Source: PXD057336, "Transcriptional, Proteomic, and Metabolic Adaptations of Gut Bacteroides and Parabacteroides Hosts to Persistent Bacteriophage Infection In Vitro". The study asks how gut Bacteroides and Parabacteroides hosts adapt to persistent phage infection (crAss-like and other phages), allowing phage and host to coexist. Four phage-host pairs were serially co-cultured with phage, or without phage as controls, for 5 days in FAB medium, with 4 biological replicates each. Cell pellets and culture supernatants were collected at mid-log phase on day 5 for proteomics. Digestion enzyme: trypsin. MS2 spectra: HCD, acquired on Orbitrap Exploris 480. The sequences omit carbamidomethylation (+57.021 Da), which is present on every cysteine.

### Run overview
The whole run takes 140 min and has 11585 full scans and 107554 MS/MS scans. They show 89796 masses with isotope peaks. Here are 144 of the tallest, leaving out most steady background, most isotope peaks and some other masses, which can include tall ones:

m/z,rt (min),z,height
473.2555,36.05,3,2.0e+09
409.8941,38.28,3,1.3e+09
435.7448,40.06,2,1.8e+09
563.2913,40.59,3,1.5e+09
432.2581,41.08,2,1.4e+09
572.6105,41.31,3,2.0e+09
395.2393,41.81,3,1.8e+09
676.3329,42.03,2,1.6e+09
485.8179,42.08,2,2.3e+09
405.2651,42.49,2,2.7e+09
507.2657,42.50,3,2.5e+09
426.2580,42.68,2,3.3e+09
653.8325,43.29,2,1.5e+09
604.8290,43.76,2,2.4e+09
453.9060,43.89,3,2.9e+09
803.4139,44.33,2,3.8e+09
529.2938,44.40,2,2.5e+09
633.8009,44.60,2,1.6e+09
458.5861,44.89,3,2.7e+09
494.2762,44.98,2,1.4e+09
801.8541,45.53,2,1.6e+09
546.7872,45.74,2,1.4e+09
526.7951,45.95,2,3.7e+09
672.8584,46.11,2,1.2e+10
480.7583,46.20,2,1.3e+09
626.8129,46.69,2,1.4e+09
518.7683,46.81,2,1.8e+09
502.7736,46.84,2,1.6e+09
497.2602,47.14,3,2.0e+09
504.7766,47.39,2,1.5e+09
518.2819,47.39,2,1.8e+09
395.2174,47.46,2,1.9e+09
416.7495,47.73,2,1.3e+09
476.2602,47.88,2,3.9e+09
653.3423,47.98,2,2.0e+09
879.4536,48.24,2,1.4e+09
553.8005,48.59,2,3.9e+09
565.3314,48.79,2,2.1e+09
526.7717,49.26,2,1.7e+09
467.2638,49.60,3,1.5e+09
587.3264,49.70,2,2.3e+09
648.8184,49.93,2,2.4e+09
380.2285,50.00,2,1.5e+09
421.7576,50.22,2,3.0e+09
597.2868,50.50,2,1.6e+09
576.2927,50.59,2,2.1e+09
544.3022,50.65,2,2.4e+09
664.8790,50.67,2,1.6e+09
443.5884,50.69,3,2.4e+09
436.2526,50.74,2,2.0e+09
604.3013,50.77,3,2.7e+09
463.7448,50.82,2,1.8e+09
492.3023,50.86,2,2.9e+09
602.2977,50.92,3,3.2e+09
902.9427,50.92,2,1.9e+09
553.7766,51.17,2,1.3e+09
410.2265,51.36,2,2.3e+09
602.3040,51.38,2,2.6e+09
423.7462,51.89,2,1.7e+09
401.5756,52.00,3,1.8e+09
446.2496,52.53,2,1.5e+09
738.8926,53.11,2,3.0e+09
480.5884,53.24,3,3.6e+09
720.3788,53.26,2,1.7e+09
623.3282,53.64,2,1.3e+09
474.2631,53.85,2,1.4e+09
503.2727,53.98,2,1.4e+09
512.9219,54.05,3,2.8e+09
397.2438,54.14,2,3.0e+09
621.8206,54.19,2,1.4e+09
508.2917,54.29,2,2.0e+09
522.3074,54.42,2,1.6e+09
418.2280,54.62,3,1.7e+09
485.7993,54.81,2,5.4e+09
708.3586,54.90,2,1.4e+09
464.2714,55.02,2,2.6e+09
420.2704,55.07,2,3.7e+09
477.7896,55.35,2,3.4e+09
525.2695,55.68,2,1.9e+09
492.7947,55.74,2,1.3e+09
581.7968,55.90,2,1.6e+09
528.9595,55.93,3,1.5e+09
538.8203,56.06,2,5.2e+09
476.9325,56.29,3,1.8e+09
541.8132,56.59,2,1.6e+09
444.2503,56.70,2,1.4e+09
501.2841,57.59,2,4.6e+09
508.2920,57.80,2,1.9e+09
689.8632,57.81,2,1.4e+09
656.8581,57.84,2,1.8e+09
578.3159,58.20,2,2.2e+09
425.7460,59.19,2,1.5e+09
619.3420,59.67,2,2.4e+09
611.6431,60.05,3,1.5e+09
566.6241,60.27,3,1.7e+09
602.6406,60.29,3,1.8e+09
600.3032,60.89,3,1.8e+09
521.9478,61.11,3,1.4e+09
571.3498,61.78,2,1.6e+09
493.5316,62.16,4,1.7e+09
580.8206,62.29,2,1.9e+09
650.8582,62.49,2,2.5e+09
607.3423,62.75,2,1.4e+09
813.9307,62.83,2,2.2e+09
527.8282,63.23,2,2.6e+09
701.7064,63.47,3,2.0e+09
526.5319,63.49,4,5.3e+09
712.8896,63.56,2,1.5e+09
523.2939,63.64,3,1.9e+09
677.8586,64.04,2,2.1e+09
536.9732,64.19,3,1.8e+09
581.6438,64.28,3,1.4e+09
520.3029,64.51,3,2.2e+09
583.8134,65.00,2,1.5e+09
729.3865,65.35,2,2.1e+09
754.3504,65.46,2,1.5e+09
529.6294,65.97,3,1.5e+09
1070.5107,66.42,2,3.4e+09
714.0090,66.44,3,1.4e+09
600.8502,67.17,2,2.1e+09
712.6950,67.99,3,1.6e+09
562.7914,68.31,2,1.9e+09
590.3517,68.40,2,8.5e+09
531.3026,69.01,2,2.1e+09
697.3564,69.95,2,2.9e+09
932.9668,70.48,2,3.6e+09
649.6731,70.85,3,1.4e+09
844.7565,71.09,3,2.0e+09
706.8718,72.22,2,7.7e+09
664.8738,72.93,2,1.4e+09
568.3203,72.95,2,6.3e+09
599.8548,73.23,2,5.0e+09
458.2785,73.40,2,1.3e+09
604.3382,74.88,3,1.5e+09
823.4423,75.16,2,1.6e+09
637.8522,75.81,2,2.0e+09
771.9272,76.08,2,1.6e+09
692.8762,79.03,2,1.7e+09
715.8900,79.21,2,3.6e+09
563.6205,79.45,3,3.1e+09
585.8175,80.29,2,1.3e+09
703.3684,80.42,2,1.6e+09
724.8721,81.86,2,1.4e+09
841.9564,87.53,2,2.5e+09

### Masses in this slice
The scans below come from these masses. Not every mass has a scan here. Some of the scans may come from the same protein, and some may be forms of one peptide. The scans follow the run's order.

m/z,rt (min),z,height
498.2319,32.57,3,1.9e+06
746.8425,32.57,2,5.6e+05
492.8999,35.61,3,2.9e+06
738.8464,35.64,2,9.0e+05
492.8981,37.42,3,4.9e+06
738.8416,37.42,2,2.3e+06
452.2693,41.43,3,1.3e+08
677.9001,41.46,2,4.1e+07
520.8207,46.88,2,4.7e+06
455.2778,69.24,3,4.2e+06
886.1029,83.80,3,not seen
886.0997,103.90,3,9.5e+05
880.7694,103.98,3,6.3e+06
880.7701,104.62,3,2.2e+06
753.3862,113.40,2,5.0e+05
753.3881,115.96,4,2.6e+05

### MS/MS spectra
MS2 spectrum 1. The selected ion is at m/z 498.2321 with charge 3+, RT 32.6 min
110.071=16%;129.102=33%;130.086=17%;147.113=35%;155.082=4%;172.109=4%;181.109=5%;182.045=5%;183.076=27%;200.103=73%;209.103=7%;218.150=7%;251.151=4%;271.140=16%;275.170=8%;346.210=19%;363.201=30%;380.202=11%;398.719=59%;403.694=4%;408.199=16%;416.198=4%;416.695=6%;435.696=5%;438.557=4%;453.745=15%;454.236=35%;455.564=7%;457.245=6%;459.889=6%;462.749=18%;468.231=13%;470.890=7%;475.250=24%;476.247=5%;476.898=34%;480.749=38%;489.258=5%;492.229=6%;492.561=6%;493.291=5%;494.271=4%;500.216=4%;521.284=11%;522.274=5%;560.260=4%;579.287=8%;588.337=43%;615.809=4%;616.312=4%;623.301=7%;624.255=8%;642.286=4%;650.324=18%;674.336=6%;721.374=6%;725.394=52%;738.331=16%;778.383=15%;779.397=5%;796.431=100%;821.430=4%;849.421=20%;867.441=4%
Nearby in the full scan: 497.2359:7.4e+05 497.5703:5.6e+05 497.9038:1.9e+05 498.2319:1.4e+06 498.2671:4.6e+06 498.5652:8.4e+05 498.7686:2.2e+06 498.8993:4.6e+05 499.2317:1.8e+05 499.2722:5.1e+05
Top candidate: DM[Oxidation]NKHIDEVM[Oxidation]TK (probable)
Assigned peaks: Imm-H = 110.071; y1-H2O+ = 129.102; y1-NH3+ = 130.086; y1+ = 147.113; b7++ = 435.696; y11+++ = 459.889; y4-H2O+ = 476.247; precursor-CH4SO+++ = 476.898; precursor-H2O+++ = 492.229; precursor-NH3+++ = 492.561; y4+ = 494.271; b8++ = 500.216; y10++ = 615.809; y10++ M+1 = 616.312; y5+ = 623.301; b5-H2O+ = 624.255; y6-CH4SO+ = 674.336; y6+ = 738.331
Probable co-eluting peptide: AQAHIEAGAK (2+), giving b2+ = 200.103; y2+ = 218.150; b3+ = 271.140; y3+ = 275.170; y4+ = 346.210; b4+ = 408.199; y5+ = 475.250; b5+ = 521.284; y6+ = 588.337; b6+ = 650.324; y7+ = 725.394; b8+ = 778.383; y8+ = 796.431; b9+ = 849.421

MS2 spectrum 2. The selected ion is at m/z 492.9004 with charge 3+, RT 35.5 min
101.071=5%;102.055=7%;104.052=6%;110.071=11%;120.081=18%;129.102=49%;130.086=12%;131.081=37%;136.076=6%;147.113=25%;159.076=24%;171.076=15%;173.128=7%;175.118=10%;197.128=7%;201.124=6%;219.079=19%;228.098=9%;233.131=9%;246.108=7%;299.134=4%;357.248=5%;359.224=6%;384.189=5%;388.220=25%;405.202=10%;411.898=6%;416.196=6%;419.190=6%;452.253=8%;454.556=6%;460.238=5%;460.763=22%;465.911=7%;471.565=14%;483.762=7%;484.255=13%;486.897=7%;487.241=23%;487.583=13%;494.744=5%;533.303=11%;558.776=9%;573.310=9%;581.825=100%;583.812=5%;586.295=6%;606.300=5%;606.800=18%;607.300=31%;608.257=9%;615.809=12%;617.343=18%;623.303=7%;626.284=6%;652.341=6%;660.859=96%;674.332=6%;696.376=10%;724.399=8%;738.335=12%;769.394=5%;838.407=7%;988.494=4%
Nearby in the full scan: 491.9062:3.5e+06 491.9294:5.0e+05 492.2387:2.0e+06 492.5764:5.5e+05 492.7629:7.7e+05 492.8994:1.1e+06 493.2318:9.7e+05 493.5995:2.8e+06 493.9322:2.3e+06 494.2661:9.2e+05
Compared with scan 1, this peptide measures about 16.00 Da lighter. The peaks in common include that scan's y1+, y5+, y6+ and y10++. Shifted by that mass, divided by the ion's charge: that scan's y11+++ to 454.556.
Top candidate: DMNKHIDEVM[Oxidation]TK (probable)
Assigned peaks: Imm-E = 102.055; Imm-M = 104.052; Imm-H = 110.071; y1-H2O+ = 129.102; y1-NH3+ = 130.086; y1+ = 147.113; a2+ = 219.079; y11+++ = 454.556; precursor-CH4SO+++ = 471.565; precursor-H2O+++ = 486.897; y8++ = 494.744; y10-CH4SO++ = 583.812; y10-H2O++ = 606.800; y10-NH3++ = 607.300; b5-H2O+ = 608.257; y10++ = 615.809; y5+ = 623.303; y6-CH4SO+ = 674.332; y6+ = 738.335; y8+ = 988.494

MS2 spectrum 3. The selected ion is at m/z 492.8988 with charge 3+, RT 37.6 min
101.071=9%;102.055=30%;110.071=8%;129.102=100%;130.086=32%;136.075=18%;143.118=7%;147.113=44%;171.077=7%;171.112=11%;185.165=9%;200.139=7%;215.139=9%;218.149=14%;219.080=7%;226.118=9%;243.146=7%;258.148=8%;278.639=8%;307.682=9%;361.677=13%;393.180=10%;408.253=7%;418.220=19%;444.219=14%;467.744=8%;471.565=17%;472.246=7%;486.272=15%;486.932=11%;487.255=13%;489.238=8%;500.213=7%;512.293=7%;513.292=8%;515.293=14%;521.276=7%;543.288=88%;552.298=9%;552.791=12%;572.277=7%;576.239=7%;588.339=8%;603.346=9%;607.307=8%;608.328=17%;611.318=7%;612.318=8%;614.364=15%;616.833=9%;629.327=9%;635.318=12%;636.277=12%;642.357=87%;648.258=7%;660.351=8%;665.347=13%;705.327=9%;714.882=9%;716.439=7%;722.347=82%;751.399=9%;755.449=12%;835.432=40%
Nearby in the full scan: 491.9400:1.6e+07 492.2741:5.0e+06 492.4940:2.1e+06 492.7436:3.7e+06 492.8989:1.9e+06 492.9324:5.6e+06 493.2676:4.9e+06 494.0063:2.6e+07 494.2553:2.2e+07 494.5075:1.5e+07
Top candidate: DM[Oxidation]NKHIDEVMTK (probable)
Assigned peaks: Imm-E = 102.055; Imm-H = 110.071; y1-H2O+ = 129.102; y1-NH3+ = 130.086; y1+ = 147.113; y6++ = 361.677; y7++ = 418.220; y6+ = 722.347; y7+ = 835.432

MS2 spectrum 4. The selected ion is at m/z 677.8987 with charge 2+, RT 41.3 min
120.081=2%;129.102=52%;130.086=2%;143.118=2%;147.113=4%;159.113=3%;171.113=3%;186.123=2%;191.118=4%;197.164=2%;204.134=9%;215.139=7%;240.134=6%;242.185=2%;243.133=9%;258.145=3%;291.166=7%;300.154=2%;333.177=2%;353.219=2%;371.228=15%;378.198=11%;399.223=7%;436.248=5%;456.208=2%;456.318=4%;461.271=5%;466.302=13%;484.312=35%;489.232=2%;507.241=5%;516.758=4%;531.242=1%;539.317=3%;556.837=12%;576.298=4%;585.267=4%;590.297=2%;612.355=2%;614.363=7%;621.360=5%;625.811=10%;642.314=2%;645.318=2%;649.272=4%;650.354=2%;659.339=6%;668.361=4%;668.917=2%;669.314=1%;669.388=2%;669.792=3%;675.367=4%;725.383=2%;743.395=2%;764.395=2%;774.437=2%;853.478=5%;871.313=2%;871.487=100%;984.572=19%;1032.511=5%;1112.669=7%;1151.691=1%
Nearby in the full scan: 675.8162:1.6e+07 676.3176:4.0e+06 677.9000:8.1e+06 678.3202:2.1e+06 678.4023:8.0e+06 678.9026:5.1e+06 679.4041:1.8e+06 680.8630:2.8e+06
Top candidate: IEKLPVVDKEGK (confident)
Assigned peaks: y1-H2O+ = 129.102; y1-NH3+ = 130.086; y1+ = 147.113; y2-H2O+ = 186.123; y2+ = 204.134; a2+ = 215.139; internal-EK-H2O = 240.134; internal-KL = 242.185; b2+ = 243.133; internal-EK = 258.145; y3+ = 333.177; b3-H2O+ = 353.219; b3+ = 371.228; y8++ = 436.248; a4+ = 456.318; y4+ = 461.271; b4-H2O+ = 466.302; b4+ = 484.312; internal-PVVDK = 539.317; y10++ = 556.837; y5+ = 576.298; y11-H2O++ = 612.355; y11++ = 621.360; internal-PVVDKE = 668.361; precursor-NH3++ = 669.388; y6+ = 675.367; y7+ = 774.437; y8-H2O+ = 853.478; y8+ = 871.487; y9+ = 984.572; y10+ = 1112.669

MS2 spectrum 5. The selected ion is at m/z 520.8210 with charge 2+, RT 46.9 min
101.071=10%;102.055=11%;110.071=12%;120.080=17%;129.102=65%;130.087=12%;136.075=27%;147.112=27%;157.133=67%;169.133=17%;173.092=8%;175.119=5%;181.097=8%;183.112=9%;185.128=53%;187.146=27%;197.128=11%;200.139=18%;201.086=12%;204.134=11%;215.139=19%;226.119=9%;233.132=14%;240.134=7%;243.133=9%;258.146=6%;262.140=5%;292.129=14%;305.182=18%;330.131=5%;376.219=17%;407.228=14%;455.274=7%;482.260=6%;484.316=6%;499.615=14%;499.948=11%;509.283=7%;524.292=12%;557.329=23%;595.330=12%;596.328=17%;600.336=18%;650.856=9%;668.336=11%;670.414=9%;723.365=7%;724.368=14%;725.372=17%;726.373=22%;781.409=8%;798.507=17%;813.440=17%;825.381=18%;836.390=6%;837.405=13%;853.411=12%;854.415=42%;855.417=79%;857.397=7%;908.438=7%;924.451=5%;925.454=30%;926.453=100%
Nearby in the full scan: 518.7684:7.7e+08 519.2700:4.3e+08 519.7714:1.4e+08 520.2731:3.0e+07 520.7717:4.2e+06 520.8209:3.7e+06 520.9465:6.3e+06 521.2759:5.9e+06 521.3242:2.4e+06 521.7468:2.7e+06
Relative to scan 4, the neutral mass is about 314.16 Da lighter. The peaks in common include that scan's b2+, b4+ and y1+. Shifted by that mass: that scan's y5+ to 262.140 (y2+ here), y8+ to 557.329 (y5+ here), y9+ to 670.414 (y6+ here), y10+ to 798.507 (y7+ here).
Top candidate: IEKLPVVDK (probable)
Assigned peaks: Imm-E = 102.055; y1-H2O+ = 129.102; y1-NH3+ = 130.087; y1+ = 147.112; a2+ = 215.139; b2+ = 243.133; y2+ = 262.140; y8-H2O++ = 455.274; b4+ = 484.316; y5+ = 557.329; y6+ = 670.414; y7+ = 798.507

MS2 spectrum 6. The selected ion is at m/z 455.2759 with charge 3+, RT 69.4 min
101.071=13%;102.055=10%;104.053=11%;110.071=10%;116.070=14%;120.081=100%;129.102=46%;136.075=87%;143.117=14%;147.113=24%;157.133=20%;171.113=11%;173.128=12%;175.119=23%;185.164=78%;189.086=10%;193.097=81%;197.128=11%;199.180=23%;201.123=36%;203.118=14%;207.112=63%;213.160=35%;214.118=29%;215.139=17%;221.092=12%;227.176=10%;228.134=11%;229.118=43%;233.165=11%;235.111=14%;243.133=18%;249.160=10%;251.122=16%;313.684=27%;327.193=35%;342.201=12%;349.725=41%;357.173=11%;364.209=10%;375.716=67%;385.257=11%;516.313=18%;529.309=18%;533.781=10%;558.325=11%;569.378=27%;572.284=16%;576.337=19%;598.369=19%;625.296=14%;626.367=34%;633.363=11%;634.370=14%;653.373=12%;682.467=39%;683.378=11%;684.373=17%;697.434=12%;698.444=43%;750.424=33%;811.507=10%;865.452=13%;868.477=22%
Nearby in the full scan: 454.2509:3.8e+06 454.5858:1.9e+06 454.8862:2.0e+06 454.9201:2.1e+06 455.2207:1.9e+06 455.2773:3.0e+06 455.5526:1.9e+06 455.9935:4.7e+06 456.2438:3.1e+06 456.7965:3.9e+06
Top candidate: LVGLITYKDITK (probable)
Assigned peaks: y2-NH3++ = 116.070; y1-H2O+ = 129.102; Imm-Y = 136.075; y1+ = 147.113; a2+ = 185.164; b2+ = 213.160; y10++ = 576.337; y7+ = 868.477
Probable co-eluting peptide: GYFMDPHEVLR (3+), giving y1+ = 175.119; b2+ = 221.092; y4+ = 516.313; y5+ = 653.373; y6+ = 750.424; y7+ = 865.452

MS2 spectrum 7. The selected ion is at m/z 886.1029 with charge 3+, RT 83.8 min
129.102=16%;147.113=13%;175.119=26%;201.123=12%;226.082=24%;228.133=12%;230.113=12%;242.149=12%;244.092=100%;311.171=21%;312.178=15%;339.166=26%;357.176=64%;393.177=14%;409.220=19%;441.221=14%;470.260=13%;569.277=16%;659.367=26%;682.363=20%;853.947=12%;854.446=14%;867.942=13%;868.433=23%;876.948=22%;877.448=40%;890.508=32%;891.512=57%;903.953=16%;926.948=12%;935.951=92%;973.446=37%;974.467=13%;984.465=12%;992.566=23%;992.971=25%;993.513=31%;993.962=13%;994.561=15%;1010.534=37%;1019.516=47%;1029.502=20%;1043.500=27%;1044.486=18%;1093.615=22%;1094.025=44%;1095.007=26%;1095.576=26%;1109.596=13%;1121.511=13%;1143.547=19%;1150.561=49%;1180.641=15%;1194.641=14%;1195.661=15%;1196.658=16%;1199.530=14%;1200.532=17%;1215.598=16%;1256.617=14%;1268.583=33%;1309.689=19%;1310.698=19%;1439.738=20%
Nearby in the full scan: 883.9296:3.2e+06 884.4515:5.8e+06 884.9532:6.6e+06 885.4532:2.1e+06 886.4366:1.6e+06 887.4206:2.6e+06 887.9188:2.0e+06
Top candidate: ENIITTNPTTDM[Oxidation]EAVSQILQEHR (confident)
Assigned peaks: y1+ = 175.119; b2-H2O+ = 226.082; internal-NI = 228.133; internal-QI = 242.149; b2+ = 244.092; y2+ = 312.178; b3-H2O+ = 339.166; b3+ = 357.176; y3+ = 441.221; b4+ = 470.260; y4+ = 569.277; y5+ = 682.363; y16-CH4SO++ = 903.953; y16-H2O++ = 926.948; y16++ = 935.951; y17-NH3++ = 984.465; y17++ = 992.971; y8-NH3+ = 993.513; y8+ = 1010.534; y18++ = 1043.500; y19++ = 1094.025; y9+ = 1109.596; y20++ = 1150.561; y10+ = 1180.641; y11+ = 1309.689; y11+ M+1 = 1310.698

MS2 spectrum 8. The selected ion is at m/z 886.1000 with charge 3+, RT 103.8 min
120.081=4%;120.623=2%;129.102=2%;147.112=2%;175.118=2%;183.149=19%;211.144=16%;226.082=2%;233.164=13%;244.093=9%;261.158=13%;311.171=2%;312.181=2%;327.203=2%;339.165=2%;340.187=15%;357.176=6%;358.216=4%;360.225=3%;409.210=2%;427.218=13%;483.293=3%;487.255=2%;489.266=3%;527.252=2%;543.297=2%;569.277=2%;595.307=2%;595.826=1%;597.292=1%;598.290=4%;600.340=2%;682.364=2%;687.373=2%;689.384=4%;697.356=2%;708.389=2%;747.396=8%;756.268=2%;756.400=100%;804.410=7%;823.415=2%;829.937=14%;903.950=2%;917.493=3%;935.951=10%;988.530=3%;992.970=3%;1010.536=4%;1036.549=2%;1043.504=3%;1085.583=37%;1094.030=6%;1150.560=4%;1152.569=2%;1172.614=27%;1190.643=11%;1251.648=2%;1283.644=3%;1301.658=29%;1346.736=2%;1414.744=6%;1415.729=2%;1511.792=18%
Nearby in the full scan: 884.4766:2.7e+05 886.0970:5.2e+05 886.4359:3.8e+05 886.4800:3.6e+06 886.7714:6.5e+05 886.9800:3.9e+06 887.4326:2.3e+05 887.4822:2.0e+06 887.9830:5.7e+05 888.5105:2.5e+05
The same precursor as scan 7, but 20 min later. Shared peaks include that scan's y4+, y5+, y8+, y16++, y17++, y18++, y19++ and y20++.
Top candidate: ENIITTNPTTDM[Oxidation]EAVSQILQEHR (probable)
Assigned peaks: y1+ = 175.118; b2-H2O+ = 226.082; b2+ = 244.093; y2+ = 312.181; b3-H2O+ = 339.165; b3+ = 357.176; y4+ = 569.277; y5+ = 682.364; y16-CH4SO++ = 903.950; y16++ = 935.951; y17++ = 992.970; y8+ = 1010.536; y18++ = 1043.504; y19++ = 1094.030; y20++ = 1150.560
Probable co-eluting peptide: IFPIESPAIDSIEVNK (2+), giving y1+ = 147.112; b2+ = 261.158; y3+ = 360.225; y4+ = 489.266; b5+ = 600.340; b6+ = 687.373; y6+ = 689.384; y7+ = 804.410; y8+ = 917.493; y9+ = 988.530; y10+ = 1085.583; y11+ = 1172.614; y12+ = 1301.658; y13+ = 1414.744; b14+ = 1511.792

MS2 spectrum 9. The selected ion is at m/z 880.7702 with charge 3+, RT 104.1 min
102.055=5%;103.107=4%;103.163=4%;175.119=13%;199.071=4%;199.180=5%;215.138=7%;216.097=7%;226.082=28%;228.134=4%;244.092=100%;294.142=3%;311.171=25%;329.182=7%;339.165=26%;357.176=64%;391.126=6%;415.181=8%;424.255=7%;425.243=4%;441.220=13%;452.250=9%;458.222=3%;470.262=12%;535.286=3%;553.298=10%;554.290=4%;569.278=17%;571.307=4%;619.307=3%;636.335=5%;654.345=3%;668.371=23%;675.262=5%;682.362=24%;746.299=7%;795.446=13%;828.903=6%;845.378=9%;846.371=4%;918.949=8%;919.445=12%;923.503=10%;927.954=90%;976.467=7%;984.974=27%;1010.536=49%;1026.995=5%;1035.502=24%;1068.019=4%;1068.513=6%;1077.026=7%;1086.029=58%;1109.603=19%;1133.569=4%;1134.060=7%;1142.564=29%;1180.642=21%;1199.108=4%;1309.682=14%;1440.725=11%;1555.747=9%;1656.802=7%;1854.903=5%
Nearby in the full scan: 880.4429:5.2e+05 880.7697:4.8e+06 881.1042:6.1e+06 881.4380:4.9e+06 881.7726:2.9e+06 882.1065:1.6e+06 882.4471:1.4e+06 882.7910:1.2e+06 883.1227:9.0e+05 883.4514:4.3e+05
Relative to scan 8, the neutral mass is about 15.99 Da lighter. The peaks in common include that scan's b2+, b3+, y1+, y4+, y5+ and y8+. Moved by the same mass, divided by the ion's charge: that scan's y16++ to 927.954, y17++ to 984.974, y18++ to 1035.502, y19++ to 1086.029, y20++ to 1142.564.
Top candidate: ENIITTNPTTDMEAVSQILQEHR (confident)
Assigned peaks: a1+ = 102.055; y1+ = 175.119; internal-IT = 215.138; a2+ = 216.097; b2-H2O+ = 226.082; internal-NI = 228.134; b2+ = 244.092; a3+ = 329.182; b3-H2O+ = 339.165; b3+ = 357.176; internal-PTTD = 415.181; y3+ = 441.220; b4-H2O+ = 452.250; b4+ = 470.262; b5-H2O+ = 553.298; y4+ = 569.278; b5+ = 571.307; b6-H2O+ = 654.345; internal-PTTDME = 675.262; y5+ = 682.362; y6+ = 795.446; y14++ = 828.903; y16-H2O++ = 918.949; y16-NH3++ = 919.445; y7+ = 923.503; y16++ = 927.954; y17-NH3++ = 976.467; y17++ = 984.974; y8+ = 1010.536; y18++ = 1035.502; b10-NH3+ = 1068.513; y19-H2O++ = 1077.026; y19++ = 1086.029; y9+ = 1109.603; y20-NH3++ = 1134.060; y20++ = 1142.564; y10+ = 1180.642; y21++ = 1199.108; y11+ = 1309.682; y12+ = 1440.725; y13+ = 1555.747; y14+ = 1656.802; y16+ = 1854.903

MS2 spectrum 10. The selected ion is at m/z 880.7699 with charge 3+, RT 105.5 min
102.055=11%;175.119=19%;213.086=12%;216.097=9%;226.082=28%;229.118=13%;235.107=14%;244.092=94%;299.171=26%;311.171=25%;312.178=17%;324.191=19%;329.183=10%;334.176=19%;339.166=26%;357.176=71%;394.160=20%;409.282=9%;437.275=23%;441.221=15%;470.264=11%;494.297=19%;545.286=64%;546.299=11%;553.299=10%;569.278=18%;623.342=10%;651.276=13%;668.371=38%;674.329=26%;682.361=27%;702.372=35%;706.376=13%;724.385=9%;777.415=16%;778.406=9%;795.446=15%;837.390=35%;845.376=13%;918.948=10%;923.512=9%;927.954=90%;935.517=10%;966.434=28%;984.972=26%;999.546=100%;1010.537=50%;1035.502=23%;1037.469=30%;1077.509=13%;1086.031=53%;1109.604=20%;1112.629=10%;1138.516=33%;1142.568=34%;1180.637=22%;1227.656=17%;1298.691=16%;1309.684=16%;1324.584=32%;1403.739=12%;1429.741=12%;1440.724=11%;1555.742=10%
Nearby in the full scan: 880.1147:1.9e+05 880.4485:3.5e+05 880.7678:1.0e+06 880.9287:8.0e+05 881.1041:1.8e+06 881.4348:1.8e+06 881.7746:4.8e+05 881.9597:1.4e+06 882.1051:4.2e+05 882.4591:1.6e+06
The same precursor as scan 9. Shared peaks include that scan's y11+, y12+, y13+, y16++, y17++, y18++, y19++ and y20++.
Top candidate: ENIITTNPTTDMEAVSQILQEHR (confident)
Assigned peaks: a1+ = 102.055; y1+ = 175.119; a2+ = 216.097; b2-H2O+ = 226.082; b2+ = 244.092; y2+ = 312.178; a3+ = 329.183; b3-H2O+ = 339.166; b3+ = 357.176; y3+ = 441.221; b4+ = 470.264; y9-H2O++ = 546.299; b5-H2O+ = 553.299; y4+ = 569.278; y5+ = 682.361; y6+ = 795.446; y16-H2O++ = 918.948; y7+ = 923.512; y16++ = 927.954; y17++ = 984.972; y8+ = 1010.537; y18++ = 1035.502; y19-NH3++ = 1077.509; y19++ = 1086.031; y9+ = 1109.604; y20++ = 1142.568; y10+ = 1180.637; y11+ = 1309.684; y12+ = 1440.724; y13+ = 1555.742

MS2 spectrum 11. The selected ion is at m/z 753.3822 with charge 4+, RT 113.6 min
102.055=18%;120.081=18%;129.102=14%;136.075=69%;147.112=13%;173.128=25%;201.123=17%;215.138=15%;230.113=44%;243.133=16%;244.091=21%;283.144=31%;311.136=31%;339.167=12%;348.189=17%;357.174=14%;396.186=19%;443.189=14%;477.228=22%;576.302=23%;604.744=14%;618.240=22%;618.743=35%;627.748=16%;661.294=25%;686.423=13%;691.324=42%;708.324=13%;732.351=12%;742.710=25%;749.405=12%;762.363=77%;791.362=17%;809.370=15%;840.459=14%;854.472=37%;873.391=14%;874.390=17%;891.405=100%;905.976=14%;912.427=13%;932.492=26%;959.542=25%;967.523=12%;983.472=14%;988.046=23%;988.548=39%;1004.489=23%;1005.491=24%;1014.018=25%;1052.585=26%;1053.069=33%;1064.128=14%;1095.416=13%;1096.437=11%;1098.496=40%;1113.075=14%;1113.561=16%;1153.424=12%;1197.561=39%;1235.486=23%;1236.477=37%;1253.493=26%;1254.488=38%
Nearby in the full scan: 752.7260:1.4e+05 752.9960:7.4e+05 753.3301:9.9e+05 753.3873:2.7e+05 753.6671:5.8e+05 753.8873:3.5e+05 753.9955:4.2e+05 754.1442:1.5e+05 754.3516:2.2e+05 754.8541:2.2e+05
Relative to scan 9, this peptide measures about 370.21 Da heavier. The peaks in common include that scan's b2+ and b3+. Shifted by that mass, divided by the ion's charge: scan 9's y5+ to 1052.585 (y8+ here), y14++ to 1014.018 (y17++ here), y16++ to 1113.075 (y19++ here).
Top candidate: ENIITTNPTTDMEAVSQILQEHRIEK (probable)
Assigned peaks: a1+ = 102.055; y1-H2O+ = 129.102; y1+ = 147.112; b2+ = 244.091; b3-H2O+ = 339.167; b3+ = 357.174; y14++ = 840.459; y15++ = 905.976; y17-NH3++ = 1005.491; y17++ = 1014.018; y8+ = 1052.585; y19++ = 1113.075
Probable co-eluting peptide: YDTMHGQFDGTIEADVENSK (3+), giving y3+ = 348.189; y4+ = 477.228; y5+ = 576.302; y6+ = 691.324; y7+ = 762.363; y8+ = 891.405; y9+ = 1004.489; b9+ = 1095.416; b11+ = 1253.493

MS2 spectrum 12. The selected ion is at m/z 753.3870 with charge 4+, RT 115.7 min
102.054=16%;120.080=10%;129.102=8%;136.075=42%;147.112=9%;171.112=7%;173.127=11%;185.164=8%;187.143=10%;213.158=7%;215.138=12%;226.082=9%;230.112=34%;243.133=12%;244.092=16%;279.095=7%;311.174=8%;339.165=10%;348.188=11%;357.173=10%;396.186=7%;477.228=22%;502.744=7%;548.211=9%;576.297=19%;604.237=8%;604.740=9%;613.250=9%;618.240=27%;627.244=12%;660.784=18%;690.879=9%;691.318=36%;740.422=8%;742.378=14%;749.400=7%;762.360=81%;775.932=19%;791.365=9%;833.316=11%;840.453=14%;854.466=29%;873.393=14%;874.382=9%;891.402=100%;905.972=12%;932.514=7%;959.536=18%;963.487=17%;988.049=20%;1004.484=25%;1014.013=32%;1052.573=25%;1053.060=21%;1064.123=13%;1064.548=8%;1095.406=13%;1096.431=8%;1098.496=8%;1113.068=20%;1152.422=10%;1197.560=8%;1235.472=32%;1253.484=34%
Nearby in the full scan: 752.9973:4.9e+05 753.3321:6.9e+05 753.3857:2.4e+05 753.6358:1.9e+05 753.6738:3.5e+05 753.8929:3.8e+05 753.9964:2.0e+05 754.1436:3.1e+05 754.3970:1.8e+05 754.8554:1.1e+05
Same precursor as scan 11, but 2 min later. The peaks in common include that scan's b2+, b3+, y1+, y8+, y14++, y15++, y17++ and y19++.
Top candidate: ENIITTNPTTDMEAVSQILQEHRIEK (confident)
Assigned peaks: a1+ = 102.054; y1-H2O+ = 129.102; y1+ = 147.112; b2-H2O+ = 226.082; b2+ = 244.092; b3-H2O+ = 339.165; b3+ = 357.173; y11++ = 690.879; y12++ = 740.422; y19+++ = 742.378; y13++ = 775.932; y14++ = 840.453; y15++ = 905.972; y16++ = 963.487; y17++ = 1014.013; y8+ = 1052.573; y19++ = 1113.068
Probable co-eluting peptide: YDTMHGQFDGTIEADVENSK (3+), giving b2+ = 279.095; y3+ = 348.188; y4+ = 477.228; y5+ = 576.297; y6+ = 691.318; y7+ = 762.360; b7+ = 833.316; y8+ = 891.402; y9+ = 1004.484; b11+ = 1253.484

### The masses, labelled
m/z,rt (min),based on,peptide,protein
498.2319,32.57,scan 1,DM[Oxidation]NKHIDEVM[Oxidation]TK,guaB
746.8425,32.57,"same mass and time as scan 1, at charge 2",DM[Oxidation]NKHIDEVM[Oxidation]TK,guaB
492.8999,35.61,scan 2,DMNKHIDEVM[Oxidation]TK,guaB
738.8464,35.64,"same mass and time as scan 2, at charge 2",DMNKHIDEVM[Oxidation]TK,guaB
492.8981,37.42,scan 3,DM[Oxidation]NKHIDEVMTK,guaB
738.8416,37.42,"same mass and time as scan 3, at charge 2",DM[Oxidation]NKHIDEVMTK,guaB
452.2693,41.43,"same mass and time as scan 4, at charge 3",IEKLPVVDKEGK,guaB
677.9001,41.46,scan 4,IEKLPVVDKEGK,guaB
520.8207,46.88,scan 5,IEKLPVVDK,guaB
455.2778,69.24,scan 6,LVGLITYKDITK,guaB
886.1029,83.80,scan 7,ENIITTNPTTDM[Oxidation]EAVSQILQEHR,guaB
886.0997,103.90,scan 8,ENIITTNPTTDM[Oxidation]EAVSQILQEHR,guaB
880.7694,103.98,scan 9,ENIITTNPTTDMEAVSQILQEHR,guaB
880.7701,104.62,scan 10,ENIITTNPTTDMEAVSQILQEHR,guaB
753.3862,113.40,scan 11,ENIITTNPTTDMEAVSQILQEHRIEK,guaB
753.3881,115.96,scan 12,ENIITTNPTTDMEAVSQILQEHRIEK,guaB

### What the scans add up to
- Scans 1, 2, 3, 4, 5, 6, 7, 8, 9, 10, 11 and 12: 6 peptides of Inosine-5'-monophosphate dehydrogenase (guaB, A0A3E4KQ92, Bacteroides intestinalis). These scans cover residues 148-206 of its 491 residues.